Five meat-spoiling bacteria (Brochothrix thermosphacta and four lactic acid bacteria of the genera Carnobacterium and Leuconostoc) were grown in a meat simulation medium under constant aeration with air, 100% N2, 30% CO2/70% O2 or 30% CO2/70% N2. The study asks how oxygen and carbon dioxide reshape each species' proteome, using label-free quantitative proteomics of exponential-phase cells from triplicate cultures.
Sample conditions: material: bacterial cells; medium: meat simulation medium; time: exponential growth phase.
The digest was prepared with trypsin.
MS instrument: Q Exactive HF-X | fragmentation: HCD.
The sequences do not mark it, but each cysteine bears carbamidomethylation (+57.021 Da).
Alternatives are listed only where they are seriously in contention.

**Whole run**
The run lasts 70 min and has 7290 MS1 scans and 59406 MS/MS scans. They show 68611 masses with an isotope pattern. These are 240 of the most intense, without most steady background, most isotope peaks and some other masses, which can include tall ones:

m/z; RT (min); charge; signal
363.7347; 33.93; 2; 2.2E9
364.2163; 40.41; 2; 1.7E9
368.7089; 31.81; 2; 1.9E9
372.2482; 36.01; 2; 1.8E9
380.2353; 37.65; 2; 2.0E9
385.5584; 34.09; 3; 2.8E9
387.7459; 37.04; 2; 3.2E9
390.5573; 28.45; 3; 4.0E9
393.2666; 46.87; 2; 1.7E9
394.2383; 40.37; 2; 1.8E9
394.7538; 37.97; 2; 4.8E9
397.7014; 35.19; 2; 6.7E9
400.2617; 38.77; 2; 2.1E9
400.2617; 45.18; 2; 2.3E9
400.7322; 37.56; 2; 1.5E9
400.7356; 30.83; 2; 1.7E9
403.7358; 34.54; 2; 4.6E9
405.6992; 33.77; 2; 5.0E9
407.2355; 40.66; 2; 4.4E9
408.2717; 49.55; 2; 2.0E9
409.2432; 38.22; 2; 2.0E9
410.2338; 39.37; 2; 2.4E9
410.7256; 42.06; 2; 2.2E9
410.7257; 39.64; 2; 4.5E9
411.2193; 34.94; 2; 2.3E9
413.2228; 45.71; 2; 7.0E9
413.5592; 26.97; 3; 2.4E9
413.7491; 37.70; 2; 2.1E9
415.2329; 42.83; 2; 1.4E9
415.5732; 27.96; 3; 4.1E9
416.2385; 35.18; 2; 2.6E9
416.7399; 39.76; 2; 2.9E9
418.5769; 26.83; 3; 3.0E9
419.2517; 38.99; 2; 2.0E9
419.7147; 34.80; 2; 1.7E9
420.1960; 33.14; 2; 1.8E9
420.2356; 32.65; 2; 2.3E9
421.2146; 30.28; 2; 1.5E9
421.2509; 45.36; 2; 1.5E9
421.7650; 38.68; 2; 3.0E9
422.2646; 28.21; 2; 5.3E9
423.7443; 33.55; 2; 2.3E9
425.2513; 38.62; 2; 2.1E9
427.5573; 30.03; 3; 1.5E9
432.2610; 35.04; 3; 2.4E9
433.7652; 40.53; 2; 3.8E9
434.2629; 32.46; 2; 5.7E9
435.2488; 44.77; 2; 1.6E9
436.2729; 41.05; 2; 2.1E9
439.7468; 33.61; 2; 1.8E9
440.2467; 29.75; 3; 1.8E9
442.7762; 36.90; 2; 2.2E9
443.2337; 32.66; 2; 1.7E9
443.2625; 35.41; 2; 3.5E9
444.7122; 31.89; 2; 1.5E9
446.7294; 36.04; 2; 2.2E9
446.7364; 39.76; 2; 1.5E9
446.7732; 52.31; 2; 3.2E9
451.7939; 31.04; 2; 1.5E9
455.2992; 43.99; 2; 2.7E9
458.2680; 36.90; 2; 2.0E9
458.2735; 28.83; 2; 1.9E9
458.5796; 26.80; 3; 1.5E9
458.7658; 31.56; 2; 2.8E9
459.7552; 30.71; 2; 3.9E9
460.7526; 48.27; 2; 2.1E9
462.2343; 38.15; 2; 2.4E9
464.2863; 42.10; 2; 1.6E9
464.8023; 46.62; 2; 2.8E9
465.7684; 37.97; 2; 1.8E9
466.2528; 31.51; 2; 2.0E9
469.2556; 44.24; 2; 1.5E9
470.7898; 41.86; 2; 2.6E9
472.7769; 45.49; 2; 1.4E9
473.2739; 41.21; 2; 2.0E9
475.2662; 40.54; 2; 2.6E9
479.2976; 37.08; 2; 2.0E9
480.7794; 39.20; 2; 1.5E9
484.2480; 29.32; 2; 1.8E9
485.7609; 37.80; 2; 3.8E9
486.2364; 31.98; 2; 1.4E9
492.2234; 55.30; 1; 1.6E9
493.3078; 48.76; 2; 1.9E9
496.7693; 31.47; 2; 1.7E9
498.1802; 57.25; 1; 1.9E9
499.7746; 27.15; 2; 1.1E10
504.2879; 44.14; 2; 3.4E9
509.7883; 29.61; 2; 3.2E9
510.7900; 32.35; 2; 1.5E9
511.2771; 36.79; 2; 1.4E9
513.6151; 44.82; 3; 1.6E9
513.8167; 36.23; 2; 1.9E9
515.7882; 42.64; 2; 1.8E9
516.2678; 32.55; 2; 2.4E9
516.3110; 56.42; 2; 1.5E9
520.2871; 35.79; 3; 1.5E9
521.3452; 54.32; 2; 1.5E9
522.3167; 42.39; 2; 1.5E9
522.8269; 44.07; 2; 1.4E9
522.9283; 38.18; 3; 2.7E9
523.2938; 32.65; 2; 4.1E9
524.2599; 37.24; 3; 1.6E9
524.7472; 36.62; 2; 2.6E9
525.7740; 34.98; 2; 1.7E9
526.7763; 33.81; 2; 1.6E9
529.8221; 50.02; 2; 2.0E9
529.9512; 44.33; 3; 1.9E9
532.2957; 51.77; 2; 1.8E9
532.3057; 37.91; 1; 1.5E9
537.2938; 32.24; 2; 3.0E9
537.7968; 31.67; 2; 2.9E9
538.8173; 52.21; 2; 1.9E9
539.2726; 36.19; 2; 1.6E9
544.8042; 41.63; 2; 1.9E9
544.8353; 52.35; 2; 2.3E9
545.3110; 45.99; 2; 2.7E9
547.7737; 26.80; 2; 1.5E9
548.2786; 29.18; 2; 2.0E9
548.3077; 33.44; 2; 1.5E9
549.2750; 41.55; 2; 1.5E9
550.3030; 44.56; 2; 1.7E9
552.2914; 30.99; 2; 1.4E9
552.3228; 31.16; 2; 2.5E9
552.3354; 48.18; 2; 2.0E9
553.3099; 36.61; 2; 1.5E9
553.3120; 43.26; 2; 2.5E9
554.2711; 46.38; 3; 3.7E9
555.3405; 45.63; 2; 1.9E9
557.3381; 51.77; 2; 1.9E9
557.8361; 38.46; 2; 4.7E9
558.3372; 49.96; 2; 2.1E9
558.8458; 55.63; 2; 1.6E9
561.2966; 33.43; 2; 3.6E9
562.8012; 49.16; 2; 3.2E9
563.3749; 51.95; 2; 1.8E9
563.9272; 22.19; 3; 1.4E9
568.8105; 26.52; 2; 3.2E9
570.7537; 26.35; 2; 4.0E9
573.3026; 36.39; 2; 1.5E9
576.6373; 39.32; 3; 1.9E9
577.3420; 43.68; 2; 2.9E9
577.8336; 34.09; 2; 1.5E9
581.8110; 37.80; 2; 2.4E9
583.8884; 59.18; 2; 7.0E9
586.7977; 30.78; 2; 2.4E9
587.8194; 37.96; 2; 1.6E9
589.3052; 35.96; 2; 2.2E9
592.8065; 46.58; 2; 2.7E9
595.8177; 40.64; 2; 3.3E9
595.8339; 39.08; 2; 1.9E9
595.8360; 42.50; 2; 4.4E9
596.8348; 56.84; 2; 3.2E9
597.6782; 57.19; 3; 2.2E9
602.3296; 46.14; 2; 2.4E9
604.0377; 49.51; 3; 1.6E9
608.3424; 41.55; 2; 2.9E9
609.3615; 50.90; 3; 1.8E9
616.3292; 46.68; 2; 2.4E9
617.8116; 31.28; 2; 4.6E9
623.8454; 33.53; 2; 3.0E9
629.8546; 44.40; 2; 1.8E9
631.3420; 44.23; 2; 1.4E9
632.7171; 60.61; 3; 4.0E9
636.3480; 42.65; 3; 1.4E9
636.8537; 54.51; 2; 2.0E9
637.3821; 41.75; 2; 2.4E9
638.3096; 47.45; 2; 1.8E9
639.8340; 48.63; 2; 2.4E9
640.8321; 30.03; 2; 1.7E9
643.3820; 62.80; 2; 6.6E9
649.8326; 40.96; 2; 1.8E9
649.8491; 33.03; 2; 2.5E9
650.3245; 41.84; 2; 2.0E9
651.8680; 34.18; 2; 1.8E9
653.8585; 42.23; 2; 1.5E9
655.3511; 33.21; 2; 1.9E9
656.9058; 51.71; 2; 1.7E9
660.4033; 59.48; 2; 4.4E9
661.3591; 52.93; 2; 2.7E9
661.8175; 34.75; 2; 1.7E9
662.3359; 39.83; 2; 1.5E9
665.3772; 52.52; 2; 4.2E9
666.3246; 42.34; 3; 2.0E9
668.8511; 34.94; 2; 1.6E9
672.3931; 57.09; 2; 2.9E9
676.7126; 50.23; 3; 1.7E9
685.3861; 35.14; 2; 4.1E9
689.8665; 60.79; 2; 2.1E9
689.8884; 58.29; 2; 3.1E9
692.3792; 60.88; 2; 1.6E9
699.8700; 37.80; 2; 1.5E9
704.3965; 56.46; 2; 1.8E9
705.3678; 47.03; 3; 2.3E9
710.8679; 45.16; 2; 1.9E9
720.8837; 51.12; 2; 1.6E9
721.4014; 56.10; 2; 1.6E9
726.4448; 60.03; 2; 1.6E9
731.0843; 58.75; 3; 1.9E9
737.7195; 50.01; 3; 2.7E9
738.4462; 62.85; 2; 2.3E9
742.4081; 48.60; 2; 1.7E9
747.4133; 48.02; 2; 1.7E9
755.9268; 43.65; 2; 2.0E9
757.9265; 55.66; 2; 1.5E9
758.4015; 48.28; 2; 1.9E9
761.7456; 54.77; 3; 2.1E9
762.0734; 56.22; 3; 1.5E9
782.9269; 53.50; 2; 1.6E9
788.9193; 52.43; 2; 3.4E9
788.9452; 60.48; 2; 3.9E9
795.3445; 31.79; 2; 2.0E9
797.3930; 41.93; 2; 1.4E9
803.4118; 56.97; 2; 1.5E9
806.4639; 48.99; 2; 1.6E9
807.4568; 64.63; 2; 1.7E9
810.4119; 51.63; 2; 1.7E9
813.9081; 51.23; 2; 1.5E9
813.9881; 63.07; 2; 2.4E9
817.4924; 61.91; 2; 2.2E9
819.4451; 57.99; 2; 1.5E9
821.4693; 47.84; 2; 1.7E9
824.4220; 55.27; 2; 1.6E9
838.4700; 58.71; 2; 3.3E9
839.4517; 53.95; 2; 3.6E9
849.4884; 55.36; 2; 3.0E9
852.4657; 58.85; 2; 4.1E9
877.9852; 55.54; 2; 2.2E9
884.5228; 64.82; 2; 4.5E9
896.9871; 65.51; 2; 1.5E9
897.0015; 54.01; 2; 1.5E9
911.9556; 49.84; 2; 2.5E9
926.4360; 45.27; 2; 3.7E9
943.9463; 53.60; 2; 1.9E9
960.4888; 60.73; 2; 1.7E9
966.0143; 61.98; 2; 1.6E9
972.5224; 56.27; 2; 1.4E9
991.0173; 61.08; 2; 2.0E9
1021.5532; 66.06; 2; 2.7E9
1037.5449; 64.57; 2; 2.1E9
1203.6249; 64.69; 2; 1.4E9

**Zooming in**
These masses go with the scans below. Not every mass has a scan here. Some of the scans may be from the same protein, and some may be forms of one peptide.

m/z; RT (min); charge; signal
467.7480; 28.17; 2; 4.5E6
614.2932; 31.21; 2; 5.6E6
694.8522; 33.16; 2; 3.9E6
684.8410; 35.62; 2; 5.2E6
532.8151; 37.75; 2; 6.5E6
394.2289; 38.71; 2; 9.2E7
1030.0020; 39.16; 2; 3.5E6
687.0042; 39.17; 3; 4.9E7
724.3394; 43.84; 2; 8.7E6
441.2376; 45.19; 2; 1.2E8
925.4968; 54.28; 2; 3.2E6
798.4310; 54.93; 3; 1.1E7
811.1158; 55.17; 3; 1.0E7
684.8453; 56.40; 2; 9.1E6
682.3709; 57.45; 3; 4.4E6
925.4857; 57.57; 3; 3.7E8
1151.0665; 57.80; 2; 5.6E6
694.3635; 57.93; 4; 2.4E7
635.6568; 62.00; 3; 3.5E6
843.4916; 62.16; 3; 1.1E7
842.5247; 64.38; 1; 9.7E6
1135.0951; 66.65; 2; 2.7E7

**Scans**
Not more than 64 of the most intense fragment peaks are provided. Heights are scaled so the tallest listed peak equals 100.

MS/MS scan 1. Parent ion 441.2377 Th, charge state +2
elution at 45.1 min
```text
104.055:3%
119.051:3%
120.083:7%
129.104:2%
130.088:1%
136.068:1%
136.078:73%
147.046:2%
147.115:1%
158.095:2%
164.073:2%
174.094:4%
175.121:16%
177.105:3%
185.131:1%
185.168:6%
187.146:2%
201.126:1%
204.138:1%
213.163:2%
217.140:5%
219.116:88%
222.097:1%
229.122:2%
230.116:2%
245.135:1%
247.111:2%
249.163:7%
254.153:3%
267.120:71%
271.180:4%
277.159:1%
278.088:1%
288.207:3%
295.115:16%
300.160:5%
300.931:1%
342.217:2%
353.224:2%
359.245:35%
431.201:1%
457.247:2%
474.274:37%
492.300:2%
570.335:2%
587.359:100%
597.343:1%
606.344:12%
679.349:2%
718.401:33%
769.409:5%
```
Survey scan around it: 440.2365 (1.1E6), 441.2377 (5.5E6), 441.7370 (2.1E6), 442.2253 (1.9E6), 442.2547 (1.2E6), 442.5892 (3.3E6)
What it could be:
1) YMIDALR | 0.99
Protein: Beta sliding clamp (dnaN, A0A2X0S664)
Fragment assignments:
mz,ion
104.055,imm. M
136.078,imm. Y
158.095,y1-NH3
175.121,y1
185.131,AL internal
201.126,ID-CO internal
217.140,MI-CO internal
229.122,ID internal
245.135,MI internal
267.120,a2
271.180,y2-NH3
288.207,y2
295.115,b2
300.160,IDA internal
342.217,y3-NH3
359.245,y3
431.201,MIDA internal
457.247,y4-NH3
474.274,y4
570.335,y5-NH3
587.359,y5
718.401,y6

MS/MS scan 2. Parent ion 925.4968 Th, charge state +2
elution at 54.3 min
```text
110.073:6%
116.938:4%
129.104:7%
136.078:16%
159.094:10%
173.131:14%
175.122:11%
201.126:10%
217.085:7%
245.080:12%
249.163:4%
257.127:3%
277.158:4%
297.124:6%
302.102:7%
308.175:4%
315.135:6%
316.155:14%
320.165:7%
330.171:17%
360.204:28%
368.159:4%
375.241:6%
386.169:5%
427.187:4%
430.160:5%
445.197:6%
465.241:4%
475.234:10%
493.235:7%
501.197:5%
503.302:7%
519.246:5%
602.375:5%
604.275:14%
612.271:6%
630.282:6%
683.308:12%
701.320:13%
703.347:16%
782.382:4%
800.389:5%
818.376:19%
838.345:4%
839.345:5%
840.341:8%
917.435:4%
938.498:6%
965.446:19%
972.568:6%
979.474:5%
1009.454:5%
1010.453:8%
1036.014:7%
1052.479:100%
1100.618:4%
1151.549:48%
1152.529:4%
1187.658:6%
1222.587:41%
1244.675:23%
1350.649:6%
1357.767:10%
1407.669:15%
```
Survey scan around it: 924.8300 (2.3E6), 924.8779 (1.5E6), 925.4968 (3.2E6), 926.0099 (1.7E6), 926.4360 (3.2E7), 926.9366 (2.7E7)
What it could be:
1) TDLYLGSQEQLVQSIR | 0.99
Protein: MBL fold metallo-hydrolase (yqgX, A0A1D2KCQ7)
Fragment assignments:
mz,ion
136.078,imm. Y
175.122,y1
217.085,b2
330.171,b3
375.241,y3
465.241,a4
493.235,b4
503.302,y4
602.375,y5
972.568,y8
1100.618,y9
1187.658,y10
1244.675,y11
1357.767,y12
Another precursor seems to contribute: SLDEGQAVSFDVEDGQR, charge 2, m/z 926.44; its peaks: b2 201.126, b3 316.155, y3 360.204, b4 445.197, y4 475.234, y5 604.275, b6 630.282, b7 701.320, y6 703.347, b8 800.389, y7 818.376, y8 965.446, y9 1052.479, y10 1151.549, y11 1222.587, y12 1350.649, y13 1407.669

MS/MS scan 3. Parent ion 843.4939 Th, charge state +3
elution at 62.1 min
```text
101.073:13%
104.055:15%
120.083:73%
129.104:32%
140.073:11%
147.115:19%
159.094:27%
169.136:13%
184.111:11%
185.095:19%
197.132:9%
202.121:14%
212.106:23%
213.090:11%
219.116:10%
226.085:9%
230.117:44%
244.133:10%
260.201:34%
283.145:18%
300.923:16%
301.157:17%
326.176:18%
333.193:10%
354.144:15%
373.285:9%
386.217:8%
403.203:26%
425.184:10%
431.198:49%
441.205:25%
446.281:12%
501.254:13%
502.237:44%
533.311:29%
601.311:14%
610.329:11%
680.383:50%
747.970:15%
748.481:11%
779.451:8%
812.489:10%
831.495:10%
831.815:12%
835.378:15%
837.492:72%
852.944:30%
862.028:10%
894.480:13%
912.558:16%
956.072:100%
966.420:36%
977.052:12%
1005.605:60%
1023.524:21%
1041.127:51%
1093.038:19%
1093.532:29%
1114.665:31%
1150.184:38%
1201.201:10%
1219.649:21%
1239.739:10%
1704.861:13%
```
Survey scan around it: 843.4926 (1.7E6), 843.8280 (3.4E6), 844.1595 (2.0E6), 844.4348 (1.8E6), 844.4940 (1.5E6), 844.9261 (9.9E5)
What it could be:
1) QTAFAVSTVEVRPVLTGVNWILK | 0.99
Protein: Beta sliding clamp (dnaN, A0A2X0S664)
Fragment assignments:
mz,ion
101.073,a1
120.083,imm. F
129.104,y1-H2O
147.115,y1
159.094,imm. W
169.136,PV-CO internal
197.132,PV internal
202.121,a2
212.106,b2-H2O
213.090,b2-NH3
219.116,AF internal
230.117,b2
260.201,y2
283.145,b3-H2O
301.157,b3
373.285,y3
431.198,b4-NH3
501.254,b5-H2O
502.237,b5-NH3
601.311,b6-NH3
747.970,y13++
812.489,y14++
837.492,parent-H2O+++
862.028,y15++
912.558,y16++
956.072,y17++
977.052,b19-NH3++
1005.605,y18++
1041.127,y19++
1114.665,y20++
1150.184,y21++

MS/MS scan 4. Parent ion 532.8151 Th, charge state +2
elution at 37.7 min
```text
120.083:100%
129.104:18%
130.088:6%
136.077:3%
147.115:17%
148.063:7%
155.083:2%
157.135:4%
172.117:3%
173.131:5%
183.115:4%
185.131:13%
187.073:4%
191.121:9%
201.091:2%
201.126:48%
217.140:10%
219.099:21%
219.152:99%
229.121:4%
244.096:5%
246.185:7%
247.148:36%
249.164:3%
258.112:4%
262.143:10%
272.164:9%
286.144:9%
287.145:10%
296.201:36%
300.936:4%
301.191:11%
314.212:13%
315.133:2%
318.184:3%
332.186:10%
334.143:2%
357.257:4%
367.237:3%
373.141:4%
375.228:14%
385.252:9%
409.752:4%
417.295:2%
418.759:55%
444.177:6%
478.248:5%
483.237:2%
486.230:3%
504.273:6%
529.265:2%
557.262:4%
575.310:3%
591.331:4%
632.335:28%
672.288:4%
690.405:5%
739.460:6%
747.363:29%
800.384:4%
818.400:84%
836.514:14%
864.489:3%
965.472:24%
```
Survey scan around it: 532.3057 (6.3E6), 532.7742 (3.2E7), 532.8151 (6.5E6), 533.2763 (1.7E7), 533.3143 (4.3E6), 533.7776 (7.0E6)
What it could be:
1) DLPGSHVIVK | 0.55
Protein: Rqc2 homolog RqcH (fbnA, A0A1D2KVW8), if the peptide is right
Fragment assignments:
mz,ion
129.104,y1-H2O
130.088,y1-NH3
147.115,y1
201.126,a2
229.121,b2
246.185,y2
409.752,y8-H2O++
418.759,y8++
739.460,y7
836.514,y8
Another precursor seems to contribute: VFADGAELDK, charge 2, m/z 532.78; its peaks: b2 247.148, y2 262.143, b3 318.184, y3 375.228, y4 504.273, y5 575.310, y6 632.335, y7 747.363, y8 818.400, y9 965.472

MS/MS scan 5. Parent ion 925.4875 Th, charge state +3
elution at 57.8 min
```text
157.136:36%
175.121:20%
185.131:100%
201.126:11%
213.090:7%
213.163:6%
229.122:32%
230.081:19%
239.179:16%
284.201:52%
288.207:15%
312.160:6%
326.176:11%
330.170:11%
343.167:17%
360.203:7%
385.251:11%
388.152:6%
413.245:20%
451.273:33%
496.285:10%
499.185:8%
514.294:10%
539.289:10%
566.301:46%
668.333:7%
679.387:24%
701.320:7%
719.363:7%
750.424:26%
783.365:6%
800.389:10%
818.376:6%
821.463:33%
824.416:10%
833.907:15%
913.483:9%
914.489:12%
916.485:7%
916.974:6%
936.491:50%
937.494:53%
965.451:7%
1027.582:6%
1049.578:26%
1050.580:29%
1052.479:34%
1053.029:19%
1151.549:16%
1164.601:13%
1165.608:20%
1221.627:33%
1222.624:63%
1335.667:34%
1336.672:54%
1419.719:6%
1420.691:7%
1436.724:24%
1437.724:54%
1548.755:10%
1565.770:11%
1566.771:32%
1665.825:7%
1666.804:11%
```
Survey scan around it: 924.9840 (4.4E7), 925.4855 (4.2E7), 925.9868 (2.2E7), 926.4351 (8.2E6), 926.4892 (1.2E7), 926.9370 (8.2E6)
What it could be:
1) DNILTLPDILPAYPGHGDSTTIGHEK | 0.60
Protein: MBL fold metallo-hydrolase (yqgX, A0A1D2KCQ7), if the peptide is right
Fragment assignments:
mz,ion
230.081,b2
343.167,b3
539.289,b5-H2O
566.301,y5-NH3
668.333,y13++
833.907,y16++
1053.029,y20++
1666.804,y16
Another precursor seems to contribute: ALVETNGDIDAAIDYLR, charge 2, m/z 924.98; its peaks: y1 175.121, b2 185.131, b3 284.201, y2 288.207, b4 413.245, y3 451.273, b5 514.294, y5 679.387, y6 750.424, b8 800.389, y7 821.463, y8 936.491, y9 1049.578, y10 1164.601, y11 1221.627, y12 1335.667, y13 1436.724, y14 1565.770

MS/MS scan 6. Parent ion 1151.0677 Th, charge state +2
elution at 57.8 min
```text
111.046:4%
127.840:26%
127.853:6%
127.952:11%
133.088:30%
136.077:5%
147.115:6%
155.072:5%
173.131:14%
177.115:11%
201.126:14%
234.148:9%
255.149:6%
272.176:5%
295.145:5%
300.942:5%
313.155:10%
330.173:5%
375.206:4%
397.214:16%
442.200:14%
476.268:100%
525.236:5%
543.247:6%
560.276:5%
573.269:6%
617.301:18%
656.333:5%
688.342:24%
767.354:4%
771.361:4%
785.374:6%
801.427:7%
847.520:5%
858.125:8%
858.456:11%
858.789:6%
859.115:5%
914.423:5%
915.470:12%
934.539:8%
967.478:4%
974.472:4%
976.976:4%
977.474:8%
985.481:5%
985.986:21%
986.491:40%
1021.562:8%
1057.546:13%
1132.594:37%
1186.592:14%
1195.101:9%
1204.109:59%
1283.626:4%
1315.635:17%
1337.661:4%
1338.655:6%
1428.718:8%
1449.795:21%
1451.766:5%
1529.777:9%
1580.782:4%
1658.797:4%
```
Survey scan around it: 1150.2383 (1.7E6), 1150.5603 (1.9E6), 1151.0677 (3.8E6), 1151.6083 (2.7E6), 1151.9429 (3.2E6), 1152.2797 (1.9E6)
What it could be:
1) SLEPSQETLEEAANIAGYYSK at M+1 | 0.99
Protein: Rqc2 homolog RqcH (fbnA, A0A1D2KVW8)
Fragment assignments:
mz,ion
136.077,imm. Y
147.115,y1
173.131,a2
201.126,b2
234.148,y2
295.145,PSQ-H2O internal
313.155,PSQ internal
330.173,b3
397.214,y3
442.200,EPSQ internal
543.247,y4-NH3
560.276,y4
617.301,y5
656.333,PSQETL internal
688.342,y6
771.361,b7
801.427,y7
915.470,y8
967.478,b9-H2O
976.976,y18-H2O++
977.474,y18-NH3++
985.986,y18++
986.491,y18++ 13C
1057.546,y10
1186.592,y11
1315.635,y12
1428.718,y13
1529.777,y14

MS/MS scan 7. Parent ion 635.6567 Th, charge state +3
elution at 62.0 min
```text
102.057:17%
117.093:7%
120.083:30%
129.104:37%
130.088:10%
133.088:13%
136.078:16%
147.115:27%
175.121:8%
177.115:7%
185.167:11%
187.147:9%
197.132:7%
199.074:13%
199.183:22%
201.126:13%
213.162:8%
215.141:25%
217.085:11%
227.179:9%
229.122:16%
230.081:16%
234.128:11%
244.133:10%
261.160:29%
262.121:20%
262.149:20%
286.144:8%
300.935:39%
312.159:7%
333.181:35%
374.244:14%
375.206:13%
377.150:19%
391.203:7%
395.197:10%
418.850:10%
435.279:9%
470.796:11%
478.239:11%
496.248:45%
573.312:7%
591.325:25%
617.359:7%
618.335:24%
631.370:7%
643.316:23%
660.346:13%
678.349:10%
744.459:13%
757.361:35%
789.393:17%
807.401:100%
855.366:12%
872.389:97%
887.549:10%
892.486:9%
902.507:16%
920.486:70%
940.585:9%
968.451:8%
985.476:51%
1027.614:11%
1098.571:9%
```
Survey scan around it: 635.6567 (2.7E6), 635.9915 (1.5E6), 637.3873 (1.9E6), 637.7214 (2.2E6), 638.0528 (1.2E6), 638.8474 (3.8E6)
What it could be:
1) KFDSLSELLDNFYADK | 0.99
Protein: Rqc2 homolog RqcH (fbnA, A0A1D2KVW8)
Fragment assignments:
mz,ion
102.057,imm. E
120.083,imm. F
129.104,y1-H2O
130.088,y1-NH3
136.078,imm. Y
147.115,y1
199.074,SE-H2O internal
199.183,LL-CO internal
201.126,SL internal
217.085,SE internal
227.179,LL internal
229.122,LD internal
230.081,DN internal
234.128,NF-CO internal
244.133,y2-H2O
262.121,NF internal
333.181,y3
377.150,DNF internal
391.203,b3
395.197,b7-H2O++
478.239,b4
496.248,y4
573.312,b5-H2O
591.325,b5
643.316,y5
660.346,b6-H2O
678.349,b6
757.361,y6
789.393,b7-H2O
807.401,b7
855.366,y7-NH3
872.389,y7
892.486,a8
920.486,b8
968.451,y8-NH3
985.476,y8
1098.571,y9

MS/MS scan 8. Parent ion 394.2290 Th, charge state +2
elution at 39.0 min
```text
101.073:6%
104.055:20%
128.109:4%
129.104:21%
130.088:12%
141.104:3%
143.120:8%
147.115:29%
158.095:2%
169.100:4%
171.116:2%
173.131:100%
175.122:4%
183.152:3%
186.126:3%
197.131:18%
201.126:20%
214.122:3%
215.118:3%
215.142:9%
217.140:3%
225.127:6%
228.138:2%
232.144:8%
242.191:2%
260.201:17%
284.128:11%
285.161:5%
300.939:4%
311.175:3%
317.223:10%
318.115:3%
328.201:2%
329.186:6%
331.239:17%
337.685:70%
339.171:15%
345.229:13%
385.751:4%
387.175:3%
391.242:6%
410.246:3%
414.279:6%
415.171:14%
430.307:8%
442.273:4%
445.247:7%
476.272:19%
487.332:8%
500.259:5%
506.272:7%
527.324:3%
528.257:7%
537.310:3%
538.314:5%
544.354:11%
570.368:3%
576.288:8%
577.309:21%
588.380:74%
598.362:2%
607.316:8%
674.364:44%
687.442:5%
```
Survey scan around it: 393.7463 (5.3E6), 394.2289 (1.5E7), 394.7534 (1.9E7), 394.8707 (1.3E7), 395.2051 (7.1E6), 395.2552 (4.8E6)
What it could be:
1) IPADMLK | 0.99
Protein: Beta sliding clamp (dnaN, A0A2X0S664)
Fragment assignments:
mz,ion
104.055,imm. M
129.104,y1-H2O
130.088,y1-NH3
147.115,y1
183.152,a2
242.191,y2-H2O
260.201,y2
284.128,PAD internal
318.115,ADM internal
337.685,y6++
391.242,y3
415.171,PADM internal
500.259,a5
506.272,y4
528.257,b5
577.309,y5
674.364,y6
Another precursor seems to contribute: TVTGLGLK, charge 2, m/z 394.75; its peaks: b2 201.126, y3 317.223, y4 430.307, y5 487.332, y6 588.380

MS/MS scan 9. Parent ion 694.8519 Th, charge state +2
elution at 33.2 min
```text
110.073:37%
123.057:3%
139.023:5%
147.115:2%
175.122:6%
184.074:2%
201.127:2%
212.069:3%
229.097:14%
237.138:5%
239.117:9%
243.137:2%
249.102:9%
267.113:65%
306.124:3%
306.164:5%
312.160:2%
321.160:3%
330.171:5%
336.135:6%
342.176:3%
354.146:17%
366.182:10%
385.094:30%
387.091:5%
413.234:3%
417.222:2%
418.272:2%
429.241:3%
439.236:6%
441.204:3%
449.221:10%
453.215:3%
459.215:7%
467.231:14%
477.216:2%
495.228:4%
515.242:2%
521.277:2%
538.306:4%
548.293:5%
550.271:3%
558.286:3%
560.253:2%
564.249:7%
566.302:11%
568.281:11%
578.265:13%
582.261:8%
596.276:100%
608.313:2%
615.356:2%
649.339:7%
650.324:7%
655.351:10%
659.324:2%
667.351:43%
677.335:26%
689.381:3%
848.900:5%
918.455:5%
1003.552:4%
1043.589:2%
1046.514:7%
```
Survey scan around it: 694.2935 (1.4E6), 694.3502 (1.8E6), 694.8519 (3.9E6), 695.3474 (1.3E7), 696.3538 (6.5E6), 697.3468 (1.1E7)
What it could be:
1) NNIQNDYLTHR at M+1 | 0.75
Protein: Rqc2 homolog RqcH (fbnA, A0A1D2KVW8), if the peptide is right
Fragment assignments:
mz,ion
110.073,imm. H
175.122,y1
212.069,b2-NH3
229.097,b2
413.234,y3
453.215,b4-NH3
515.242,y8-NH3++
689.381,y5
918.455,y7
1046.514,y8

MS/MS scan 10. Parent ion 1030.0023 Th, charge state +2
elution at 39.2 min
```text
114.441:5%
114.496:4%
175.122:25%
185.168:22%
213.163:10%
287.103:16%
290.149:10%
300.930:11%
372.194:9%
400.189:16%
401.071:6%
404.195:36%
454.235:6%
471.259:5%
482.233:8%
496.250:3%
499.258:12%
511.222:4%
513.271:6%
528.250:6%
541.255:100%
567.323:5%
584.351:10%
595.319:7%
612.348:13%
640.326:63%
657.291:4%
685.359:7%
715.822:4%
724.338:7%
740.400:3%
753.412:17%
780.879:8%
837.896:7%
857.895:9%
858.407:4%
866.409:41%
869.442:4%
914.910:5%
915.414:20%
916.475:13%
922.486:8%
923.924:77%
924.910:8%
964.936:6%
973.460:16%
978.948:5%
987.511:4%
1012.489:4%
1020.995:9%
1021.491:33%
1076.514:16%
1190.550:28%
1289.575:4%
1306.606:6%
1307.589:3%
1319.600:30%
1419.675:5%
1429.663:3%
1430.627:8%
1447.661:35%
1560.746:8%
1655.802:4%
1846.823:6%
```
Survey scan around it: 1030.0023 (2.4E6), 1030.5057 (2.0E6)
What it could be:
1) IVN(+0.98)GNIQENCYIVHNDR | 0.99
Protein: MBL fold metallo-hydrolase (yqgX, A0A1D2KCQ7)
Fragment assignments:
mz,ion
175.122,y1
185.168,a2
213.163,b2
287.103,N(+0.98)GN internal
290.149,y2
400.189,N(+0.98)GNI internal
404.195,y3
471.259,a5
482.233,b5-NH3
499.258,b5
541.255,y4
584.351,a6
595.319,b6-NH3
612.348,b6
640.326,y5
715.822,y11-NH3++
724.338,y11++
740.400,b7
753.412,y6
780.879,y12++
837.896,y13++
857.895,y14-NH3++
866.409,y14++
869.442,b8
914.910,y15-H2O++
915.414,y15-NH3++
916.475,y7
923.924,y15++
964.936,y16-NH3++
973.460,y16++
1020.995,parent-H2O++
1021.491,parent-NH3++
1076.514,y8
1190.550,y9
1289.575,b11-NH3
1319.600,y10
1419.675,b12
1430.627,y11-NH3
1447.661,y11
1560.746,y12
1655.802,b14
1846.823,y15

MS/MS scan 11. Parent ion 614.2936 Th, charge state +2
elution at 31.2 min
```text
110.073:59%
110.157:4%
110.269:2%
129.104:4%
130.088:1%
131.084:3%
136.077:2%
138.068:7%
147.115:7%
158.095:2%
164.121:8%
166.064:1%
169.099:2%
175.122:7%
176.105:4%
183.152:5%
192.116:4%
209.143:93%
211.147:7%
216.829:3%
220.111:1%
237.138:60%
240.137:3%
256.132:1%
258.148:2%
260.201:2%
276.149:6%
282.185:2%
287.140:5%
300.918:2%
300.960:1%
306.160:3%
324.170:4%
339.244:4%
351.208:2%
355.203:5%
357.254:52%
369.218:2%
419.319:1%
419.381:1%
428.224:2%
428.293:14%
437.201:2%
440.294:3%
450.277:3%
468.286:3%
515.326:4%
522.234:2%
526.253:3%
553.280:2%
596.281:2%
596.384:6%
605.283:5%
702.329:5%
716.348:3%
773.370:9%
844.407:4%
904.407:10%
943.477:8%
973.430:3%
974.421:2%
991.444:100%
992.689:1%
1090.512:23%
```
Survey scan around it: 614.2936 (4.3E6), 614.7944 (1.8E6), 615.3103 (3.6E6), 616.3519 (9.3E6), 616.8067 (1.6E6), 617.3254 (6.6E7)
What it could be:
1) HVSMAYNSYR | 0.99
Protein: Rqc2 homolog RqcH (fbnA, A0A1D2KVW8)
Fragment assignments:
mz,ion
110.073,imm. H
136.077,imm. Y
158.095,y1-NH3
175.122,y1
209.143,a2
237.138,b2
306.160,b3-H2O
324.170,b3
437.201,b4-H2O
522.234,y4-NH3
526.253,b5
605.283,parent-H2O++
702.329,y5
773.370,y6
904.407,y7
973.430,y8-H2O
974.421,y8-NH3
991.444,y8
1090.512,y9

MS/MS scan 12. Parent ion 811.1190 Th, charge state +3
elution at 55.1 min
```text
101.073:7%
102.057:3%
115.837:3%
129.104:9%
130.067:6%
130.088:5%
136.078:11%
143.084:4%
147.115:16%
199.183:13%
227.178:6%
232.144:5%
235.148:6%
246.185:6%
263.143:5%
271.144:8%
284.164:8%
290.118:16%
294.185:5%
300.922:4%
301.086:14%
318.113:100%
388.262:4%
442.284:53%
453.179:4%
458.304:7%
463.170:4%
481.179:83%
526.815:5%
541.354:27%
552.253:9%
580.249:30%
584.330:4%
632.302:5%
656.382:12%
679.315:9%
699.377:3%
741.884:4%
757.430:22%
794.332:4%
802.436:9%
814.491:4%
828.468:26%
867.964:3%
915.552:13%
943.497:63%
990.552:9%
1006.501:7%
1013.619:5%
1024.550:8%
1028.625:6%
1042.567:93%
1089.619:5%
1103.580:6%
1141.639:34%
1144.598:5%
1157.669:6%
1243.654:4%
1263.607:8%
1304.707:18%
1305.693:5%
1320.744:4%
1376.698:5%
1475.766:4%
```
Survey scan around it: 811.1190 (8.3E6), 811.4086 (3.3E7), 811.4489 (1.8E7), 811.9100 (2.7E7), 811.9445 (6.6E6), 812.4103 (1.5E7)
What it could be:
1) ILDDTTEKVEVVVNNNQILFK | 0.90
Protein: Beta sliding clamp (dnaN, A0A2X0S664)
Fragment assignments:
mz,ion
101.073,imm. Q
102.057,imm. E
129.104,y1-H2O
130.088,y1-NH3
147.115,y1
199.183,a2
227.178,b2
294.185,y2
990.552,y8
1089.619,y9
1144.598,b10
1243.654,b11
Another precursor seems to contribute: STLYELTNQAIQLK, charge 2, m/z 811.45; its peaks: y3 388.262, y7 814.491, y9 1028.625, y10 1157.669

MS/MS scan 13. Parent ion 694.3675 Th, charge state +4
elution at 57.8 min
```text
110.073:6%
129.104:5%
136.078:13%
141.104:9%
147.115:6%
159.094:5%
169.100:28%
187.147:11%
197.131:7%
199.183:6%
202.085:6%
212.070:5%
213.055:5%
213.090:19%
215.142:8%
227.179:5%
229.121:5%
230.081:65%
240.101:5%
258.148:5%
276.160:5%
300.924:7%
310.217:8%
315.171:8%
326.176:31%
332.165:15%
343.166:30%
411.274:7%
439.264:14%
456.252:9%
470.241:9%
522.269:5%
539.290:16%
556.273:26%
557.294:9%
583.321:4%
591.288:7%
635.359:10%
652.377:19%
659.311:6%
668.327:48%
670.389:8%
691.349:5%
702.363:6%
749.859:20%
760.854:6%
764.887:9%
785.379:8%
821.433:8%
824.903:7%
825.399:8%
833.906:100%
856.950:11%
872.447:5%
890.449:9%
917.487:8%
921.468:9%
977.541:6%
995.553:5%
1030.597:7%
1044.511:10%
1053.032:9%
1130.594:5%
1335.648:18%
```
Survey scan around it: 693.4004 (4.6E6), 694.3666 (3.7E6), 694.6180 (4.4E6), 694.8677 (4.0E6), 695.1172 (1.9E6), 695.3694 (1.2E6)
What it could be:
1) DNILTLPDILPAYPGHGDSTTIGHEK | 0.99
Protein: MBL fold metallo-hydrolase (yqgX, A0A1D2KCQ7)
Fragment assignments:
mz,ion
110.073,imm. H
129.104,y1-H2O
136.078,imm. Y
141.104,PA-CO internal
147.115,y1
169.100,PA internal
187.147,LT-CO internal
197.131,LT-H2O internal
199.183,IL-CO internal
202.085,a2
212.070,b2-H2O
213.055,b2-NH3
213.090,PD internal
215.142,LT internal
227.179,IL internal
229.121,DI internal
230.081,b2
258.148,y2-H2O
276.160,y2
315.171,a3
326.176,LPD internal
332.165,PAY internal
343.166,b3
439.264,LPDI internal
456.252,b4
470.241,y4
539.290,b5-H2O
556.273,y16+++
591.288,y11++
652.377,b6-H2O
668.327,y13++
670.389,b6
702.363,y20+++
749.859,y14++
785.379,y15++
824.903,y16-H2O++
825.399,y16-NH3++
833.906,y16++
890.449,y17++
977.541,b9-H2O
995.553,b9
1044.511,y10
1053.032,y20++
1335.648,y13

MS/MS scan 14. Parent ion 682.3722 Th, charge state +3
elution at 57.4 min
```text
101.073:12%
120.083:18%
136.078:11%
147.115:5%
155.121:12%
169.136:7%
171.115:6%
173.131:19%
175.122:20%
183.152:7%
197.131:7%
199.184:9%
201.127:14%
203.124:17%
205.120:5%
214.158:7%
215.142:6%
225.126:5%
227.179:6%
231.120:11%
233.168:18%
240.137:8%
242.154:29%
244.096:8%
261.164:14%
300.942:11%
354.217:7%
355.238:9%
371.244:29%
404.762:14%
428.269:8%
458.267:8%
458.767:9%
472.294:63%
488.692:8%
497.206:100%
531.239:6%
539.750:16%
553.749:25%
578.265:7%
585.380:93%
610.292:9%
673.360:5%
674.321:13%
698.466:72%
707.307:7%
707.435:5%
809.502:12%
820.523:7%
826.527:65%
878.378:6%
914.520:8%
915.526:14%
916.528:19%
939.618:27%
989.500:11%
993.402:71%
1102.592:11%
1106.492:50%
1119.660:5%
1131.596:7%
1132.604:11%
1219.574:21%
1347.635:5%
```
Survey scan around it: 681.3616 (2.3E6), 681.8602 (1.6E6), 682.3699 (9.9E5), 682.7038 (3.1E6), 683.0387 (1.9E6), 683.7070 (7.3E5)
What it could be:
1) PVDHEEGNDILQLITPVR | 0.99
Protein: Beta sliding clamp (dnaN, A0A2X0S664)
Fragment assignments:
mz,ion
101.073,imm. Q
169.136,a2
175.122,y1
197.131,b2
199.184,IL-CO internal
214.158,LQ-CO internal
215.142,IT internal
227.179,IL internal
242.154,LQ internal
354.217,y3-NH3
355.238,ILQ internal
371.244,y3
404.762,y7-H2O++
472.294,y4
488.692,b9-NH3++
497.206,b9++
553.749,b10++
578.265,b5
585.380,y5
610.292,b11++
674.321,b12++
698.466,y6
707.307,b6
809.502,y7-NH3
826.527,y7
878.378,b8
939.618,y8
993.402,b9
1106.492,b10
1219.574,b11
1347.635,b12

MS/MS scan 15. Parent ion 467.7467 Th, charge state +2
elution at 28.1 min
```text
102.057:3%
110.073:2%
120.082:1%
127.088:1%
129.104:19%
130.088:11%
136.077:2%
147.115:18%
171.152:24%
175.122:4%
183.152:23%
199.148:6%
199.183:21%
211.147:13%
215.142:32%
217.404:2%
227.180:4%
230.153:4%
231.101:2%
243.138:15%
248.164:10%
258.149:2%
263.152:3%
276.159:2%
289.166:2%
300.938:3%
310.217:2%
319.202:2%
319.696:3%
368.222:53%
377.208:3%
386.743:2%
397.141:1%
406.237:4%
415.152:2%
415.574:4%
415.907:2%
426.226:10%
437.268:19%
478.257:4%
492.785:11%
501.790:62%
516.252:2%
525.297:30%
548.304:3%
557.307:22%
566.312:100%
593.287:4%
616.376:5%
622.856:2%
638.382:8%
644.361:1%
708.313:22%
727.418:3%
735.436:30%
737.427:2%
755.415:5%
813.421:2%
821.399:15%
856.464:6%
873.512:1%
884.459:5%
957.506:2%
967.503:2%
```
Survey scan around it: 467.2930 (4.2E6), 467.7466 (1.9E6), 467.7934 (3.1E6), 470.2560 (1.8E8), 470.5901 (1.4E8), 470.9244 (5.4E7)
What it could be:
1) ILDDTTEK | 0.99
Protein: Beta sliding clamp (dnaN, A0A2X0S664)
Fragment assignments:
mz,ion
102.057,imm. E
129.104,y1-H2O
130.088,y1-NH3
147.115,y1
199.183,a2
227.180,b2
258.149,y2-H2O
276.159,y2
377.208,y3
478.257,y4
593.287,y5
708.313,y6
821.399,y7

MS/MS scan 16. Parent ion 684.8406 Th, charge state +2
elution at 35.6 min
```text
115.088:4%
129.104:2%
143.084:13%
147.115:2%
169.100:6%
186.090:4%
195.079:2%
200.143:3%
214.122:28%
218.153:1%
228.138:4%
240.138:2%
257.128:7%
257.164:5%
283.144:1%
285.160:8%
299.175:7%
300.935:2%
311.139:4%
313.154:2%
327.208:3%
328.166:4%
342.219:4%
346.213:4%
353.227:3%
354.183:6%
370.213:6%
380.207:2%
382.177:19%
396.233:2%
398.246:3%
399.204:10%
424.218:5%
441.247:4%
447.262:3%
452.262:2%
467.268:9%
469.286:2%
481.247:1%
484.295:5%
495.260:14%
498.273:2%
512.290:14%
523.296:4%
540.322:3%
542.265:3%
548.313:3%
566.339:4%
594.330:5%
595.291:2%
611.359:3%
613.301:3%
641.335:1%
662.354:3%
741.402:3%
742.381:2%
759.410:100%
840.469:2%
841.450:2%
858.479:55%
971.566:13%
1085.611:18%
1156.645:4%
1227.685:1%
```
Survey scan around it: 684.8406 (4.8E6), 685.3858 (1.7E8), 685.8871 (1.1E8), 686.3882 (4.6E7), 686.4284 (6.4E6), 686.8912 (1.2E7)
What it could be:
1) TPSQNAQAYFNK | 0.60
Protein: Rqc2 homolog RqcH (fbnA, A0A1D2KVW8), if the peptide is right
Fragment assignments:
mz,ion
129.104,y1-H2O
147.115,y1
542.265,y9++

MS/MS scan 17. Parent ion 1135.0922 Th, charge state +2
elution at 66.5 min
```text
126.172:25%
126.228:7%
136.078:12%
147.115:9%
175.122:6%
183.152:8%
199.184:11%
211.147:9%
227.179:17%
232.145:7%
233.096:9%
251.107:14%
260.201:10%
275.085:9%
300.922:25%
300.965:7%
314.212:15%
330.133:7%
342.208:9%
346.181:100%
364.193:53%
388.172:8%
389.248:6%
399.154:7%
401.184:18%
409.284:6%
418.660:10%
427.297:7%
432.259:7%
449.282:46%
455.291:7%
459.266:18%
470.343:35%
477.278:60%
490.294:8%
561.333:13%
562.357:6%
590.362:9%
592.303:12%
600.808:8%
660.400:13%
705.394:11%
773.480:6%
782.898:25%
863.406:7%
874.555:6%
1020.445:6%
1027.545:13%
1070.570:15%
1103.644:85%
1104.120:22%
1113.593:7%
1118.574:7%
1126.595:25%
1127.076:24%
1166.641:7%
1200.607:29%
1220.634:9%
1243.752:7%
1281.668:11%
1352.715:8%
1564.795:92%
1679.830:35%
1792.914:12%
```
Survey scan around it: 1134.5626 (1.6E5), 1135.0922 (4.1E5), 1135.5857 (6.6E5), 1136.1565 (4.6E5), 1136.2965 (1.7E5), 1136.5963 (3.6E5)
What it could be:
1) YSLIIDPGEDYETIVATIEK | 0.98
Protein: MBL fold metallo-hydrolase (yqgX, A0A1D2KCQ7)
Fragment assignments:
mz,ion
136.078,imm. Y
147.115,y1
199.184,LI-CO internal
227.179,LI internal
233.096,b2-H2O
251.107,b2
314.212,SLI internal
342.208,IID internal
346.181,b3-H2O
364.193,b3
389.248,y3
399.154,DPGE internal
427.297,SLII internal
449.282,a4
455.291,LIID internal
459.266,b4-H2O
477.278,b4
490.294,y4
561.333,y5
590.362,b5
660.400,y6
705.394,b6
773.480,y7
782.898,y14++
1126.595,parent-NH3++
1166.641,y10
1281.668,y11
1564.795,y14
1679.830,y15
1792.914,y16

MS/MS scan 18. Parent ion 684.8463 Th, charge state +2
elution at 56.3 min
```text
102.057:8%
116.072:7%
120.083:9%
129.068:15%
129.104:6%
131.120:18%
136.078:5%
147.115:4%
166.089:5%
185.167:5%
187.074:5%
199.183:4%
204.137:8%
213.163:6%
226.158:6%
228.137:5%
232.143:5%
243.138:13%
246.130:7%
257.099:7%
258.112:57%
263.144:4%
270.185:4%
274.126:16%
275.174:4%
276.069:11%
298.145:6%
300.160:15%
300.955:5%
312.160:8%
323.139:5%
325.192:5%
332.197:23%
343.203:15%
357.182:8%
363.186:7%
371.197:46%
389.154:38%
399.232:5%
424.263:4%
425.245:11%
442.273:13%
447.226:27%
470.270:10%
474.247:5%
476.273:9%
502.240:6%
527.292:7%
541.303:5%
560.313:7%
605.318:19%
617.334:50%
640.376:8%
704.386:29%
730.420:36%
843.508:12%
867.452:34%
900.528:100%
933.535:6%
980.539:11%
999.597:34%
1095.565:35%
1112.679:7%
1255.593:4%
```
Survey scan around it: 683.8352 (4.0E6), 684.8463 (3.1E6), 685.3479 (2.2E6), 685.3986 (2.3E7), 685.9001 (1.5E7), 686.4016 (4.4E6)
What it could be:
1) LCDLYVEIMGR | 0.99
Protein: Rqc2 homolog RqcH (fbnA, A0A1D2KVW8)
Fragment assignments:
mz,ion
102.057,imm. E
136.078,imm. Y
232.143,y2
246.130,a2
274.126,b2
363.186,y3
389.154,b3
474.247,a4
476.273,y4
502.240,b4
605.318,y5
704.386,y6
867.452,y7
980.539,y8
1095.565,y9
1255.593,y10

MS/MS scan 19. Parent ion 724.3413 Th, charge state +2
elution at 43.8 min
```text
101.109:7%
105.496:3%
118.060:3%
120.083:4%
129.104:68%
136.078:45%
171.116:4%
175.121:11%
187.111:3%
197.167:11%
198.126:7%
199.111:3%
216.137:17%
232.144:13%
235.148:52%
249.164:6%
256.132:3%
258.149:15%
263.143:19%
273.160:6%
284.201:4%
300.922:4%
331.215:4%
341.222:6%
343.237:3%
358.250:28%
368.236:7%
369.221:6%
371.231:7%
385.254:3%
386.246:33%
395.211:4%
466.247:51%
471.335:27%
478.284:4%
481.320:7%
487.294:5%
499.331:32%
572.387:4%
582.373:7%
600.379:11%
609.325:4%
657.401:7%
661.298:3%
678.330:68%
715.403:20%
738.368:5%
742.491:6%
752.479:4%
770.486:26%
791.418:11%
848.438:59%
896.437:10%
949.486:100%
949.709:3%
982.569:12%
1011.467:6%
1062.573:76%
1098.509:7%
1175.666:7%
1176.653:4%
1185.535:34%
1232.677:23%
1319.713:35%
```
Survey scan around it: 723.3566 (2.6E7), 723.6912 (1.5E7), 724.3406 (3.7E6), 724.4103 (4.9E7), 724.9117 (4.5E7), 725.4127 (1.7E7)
What it could be:
1) YVSSDGTEMFVGR | 0.99
Protein: Rqc2 homolog RqcH (fbnA, A0A1D2KVW8)
Fragment assignments:
mz,ion
120.083,imm. F
136.078,imm. Y
175.121,y1
232.144,y2
235.148,a2
263.143,b2
331.215,y3
478.284,y4
609.325,y5
738.368,y6
896.437,y8
1011.467,y9
1098.509,y10
1185.535,y11

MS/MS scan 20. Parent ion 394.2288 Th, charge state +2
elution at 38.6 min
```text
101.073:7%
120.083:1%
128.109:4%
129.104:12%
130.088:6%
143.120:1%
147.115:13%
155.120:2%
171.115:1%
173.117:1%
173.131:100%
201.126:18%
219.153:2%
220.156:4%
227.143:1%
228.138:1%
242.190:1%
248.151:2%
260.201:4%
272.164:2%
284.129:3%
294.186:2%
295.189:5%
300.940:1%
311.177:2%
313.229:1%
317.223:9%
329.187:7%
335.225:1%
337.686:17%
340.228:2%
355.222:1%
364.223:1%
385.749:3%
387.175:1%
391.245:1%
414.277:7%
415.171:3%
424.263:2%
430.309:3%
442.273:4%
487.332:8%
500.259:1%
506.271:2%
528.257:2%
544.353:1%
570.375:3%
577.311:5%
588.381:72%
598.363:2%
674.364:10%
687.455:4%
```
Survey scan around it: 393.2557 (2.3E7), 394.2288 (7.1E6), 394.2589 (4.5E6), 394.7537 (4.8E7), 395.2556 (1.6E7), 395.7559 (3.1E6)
The same precursor as scan 8 and at about the same time. Recurring here: that scan's b5, y1, y2, y3, y4, y5, y6 and y6++.
What it could be:
1) IPADMLK | 0.99
Protein: Beta sliding clamp (dnaN, A0A2X0S664)
Fragment assignments:
mz,ion
129.104,y1-H2O
130.088,y1-NH3
147.115,y1
242.190,y2-H2O
260.201,y2
337.686,y6++
391.245,y3
500.259,a5
506.271,y4
528.257,b5
577.311,y5
674.364,y6
Another precursor seems to contribute: TVTGLGLK, charge 2, m/z 394.75; its peaks: b2 201.126, y3 317.223, y4 430.309, y5 487.332, y6 588.381, y7 687.455

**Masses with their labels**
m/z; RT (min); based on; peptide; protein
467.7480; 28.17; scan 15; ILDDTTEK; dnaN
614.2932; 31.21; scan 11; HVSMAYNSYR; fbnA
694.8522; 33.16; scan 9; NNIQNDYLTHR at M+1 (uncertain); fbnA, if the peptide is right
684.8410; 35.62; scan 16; TPSQNAQAYFNK (uncertain); fbnA, if the peptide is right
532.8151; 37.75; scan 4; DLPGSHVIVK (uncertain); fbnA, if the peptide is right
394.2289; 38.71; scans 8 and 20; IPADMLK; dnaN
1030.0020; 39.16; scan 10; IVN(+0.98)GNIQENCYIVHNDR; yqgX
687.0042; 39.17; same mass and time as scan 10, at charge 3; IVN(+0.98)GNIQENCYIVHNDR; yqgX
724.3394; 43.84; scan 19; YVSSDGTEMFVGR; fbnA
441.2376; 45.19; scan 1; YMIDALR; dnaN
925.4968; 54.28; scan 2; TDLYLGSQEQLVQSIR; yqgX
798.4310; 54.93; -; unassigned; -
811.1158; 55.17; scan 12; ILDDTTEKVEVVVNNNQILFK; dnaN
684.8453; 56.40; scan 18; LCDLYVEIMGR; fbnA
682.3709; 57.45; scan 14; PVDHEEGNDILQLITPVR; dnaN
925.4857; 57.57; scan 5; DNILTLPDILPAYPGHGDSTTIGHEK (uncertain); yqgX, if the peptide is right
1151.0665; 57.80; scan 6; SLEPSQETLEEAANIAGYYSK at M+1; fbnA
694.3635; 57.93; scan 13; DNILTLPDILPAYPGHGDSTTIGHEK; yqgX
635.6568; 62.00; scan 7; KFDSLSELLDNFYADK; fbnA
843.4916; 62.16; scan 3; QTAFAVSTVEVRPVLTGVNWILK; dnaN
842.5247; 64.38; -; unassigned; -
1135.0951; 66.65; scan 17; YSLIIDPGEDYETIVATIEK; yqgX

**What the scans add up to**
- Scans 1, 3, 8, 12, 14, 15 and 20: 6 peptides of Beta sliding clamp (dnaN, A0A2X0S664). These scans cover residues 137-143, 148-170, 214-234, 334-340 and 362-379 of its 381 residues.
- Scans 2, 10, 13 and 17: 4 peptides of MBL fold metallo-hydrolase (yqgX, A0A1D2KCQ7). These scans cover residues 7-43 and 157-198 of its 205 residues. Scan 5 may belong here too.
- Scans 6, 7, 11, 18 and 19: 5 peptides of Rqc2 homolog RqcH (fbnA, A0A1D2KVW8). These scans cover residues 115-125, 145-154, 263-278, 450-462 and 496-516 of its 567 residues. Scans 4, 9 and 16 may belong here too.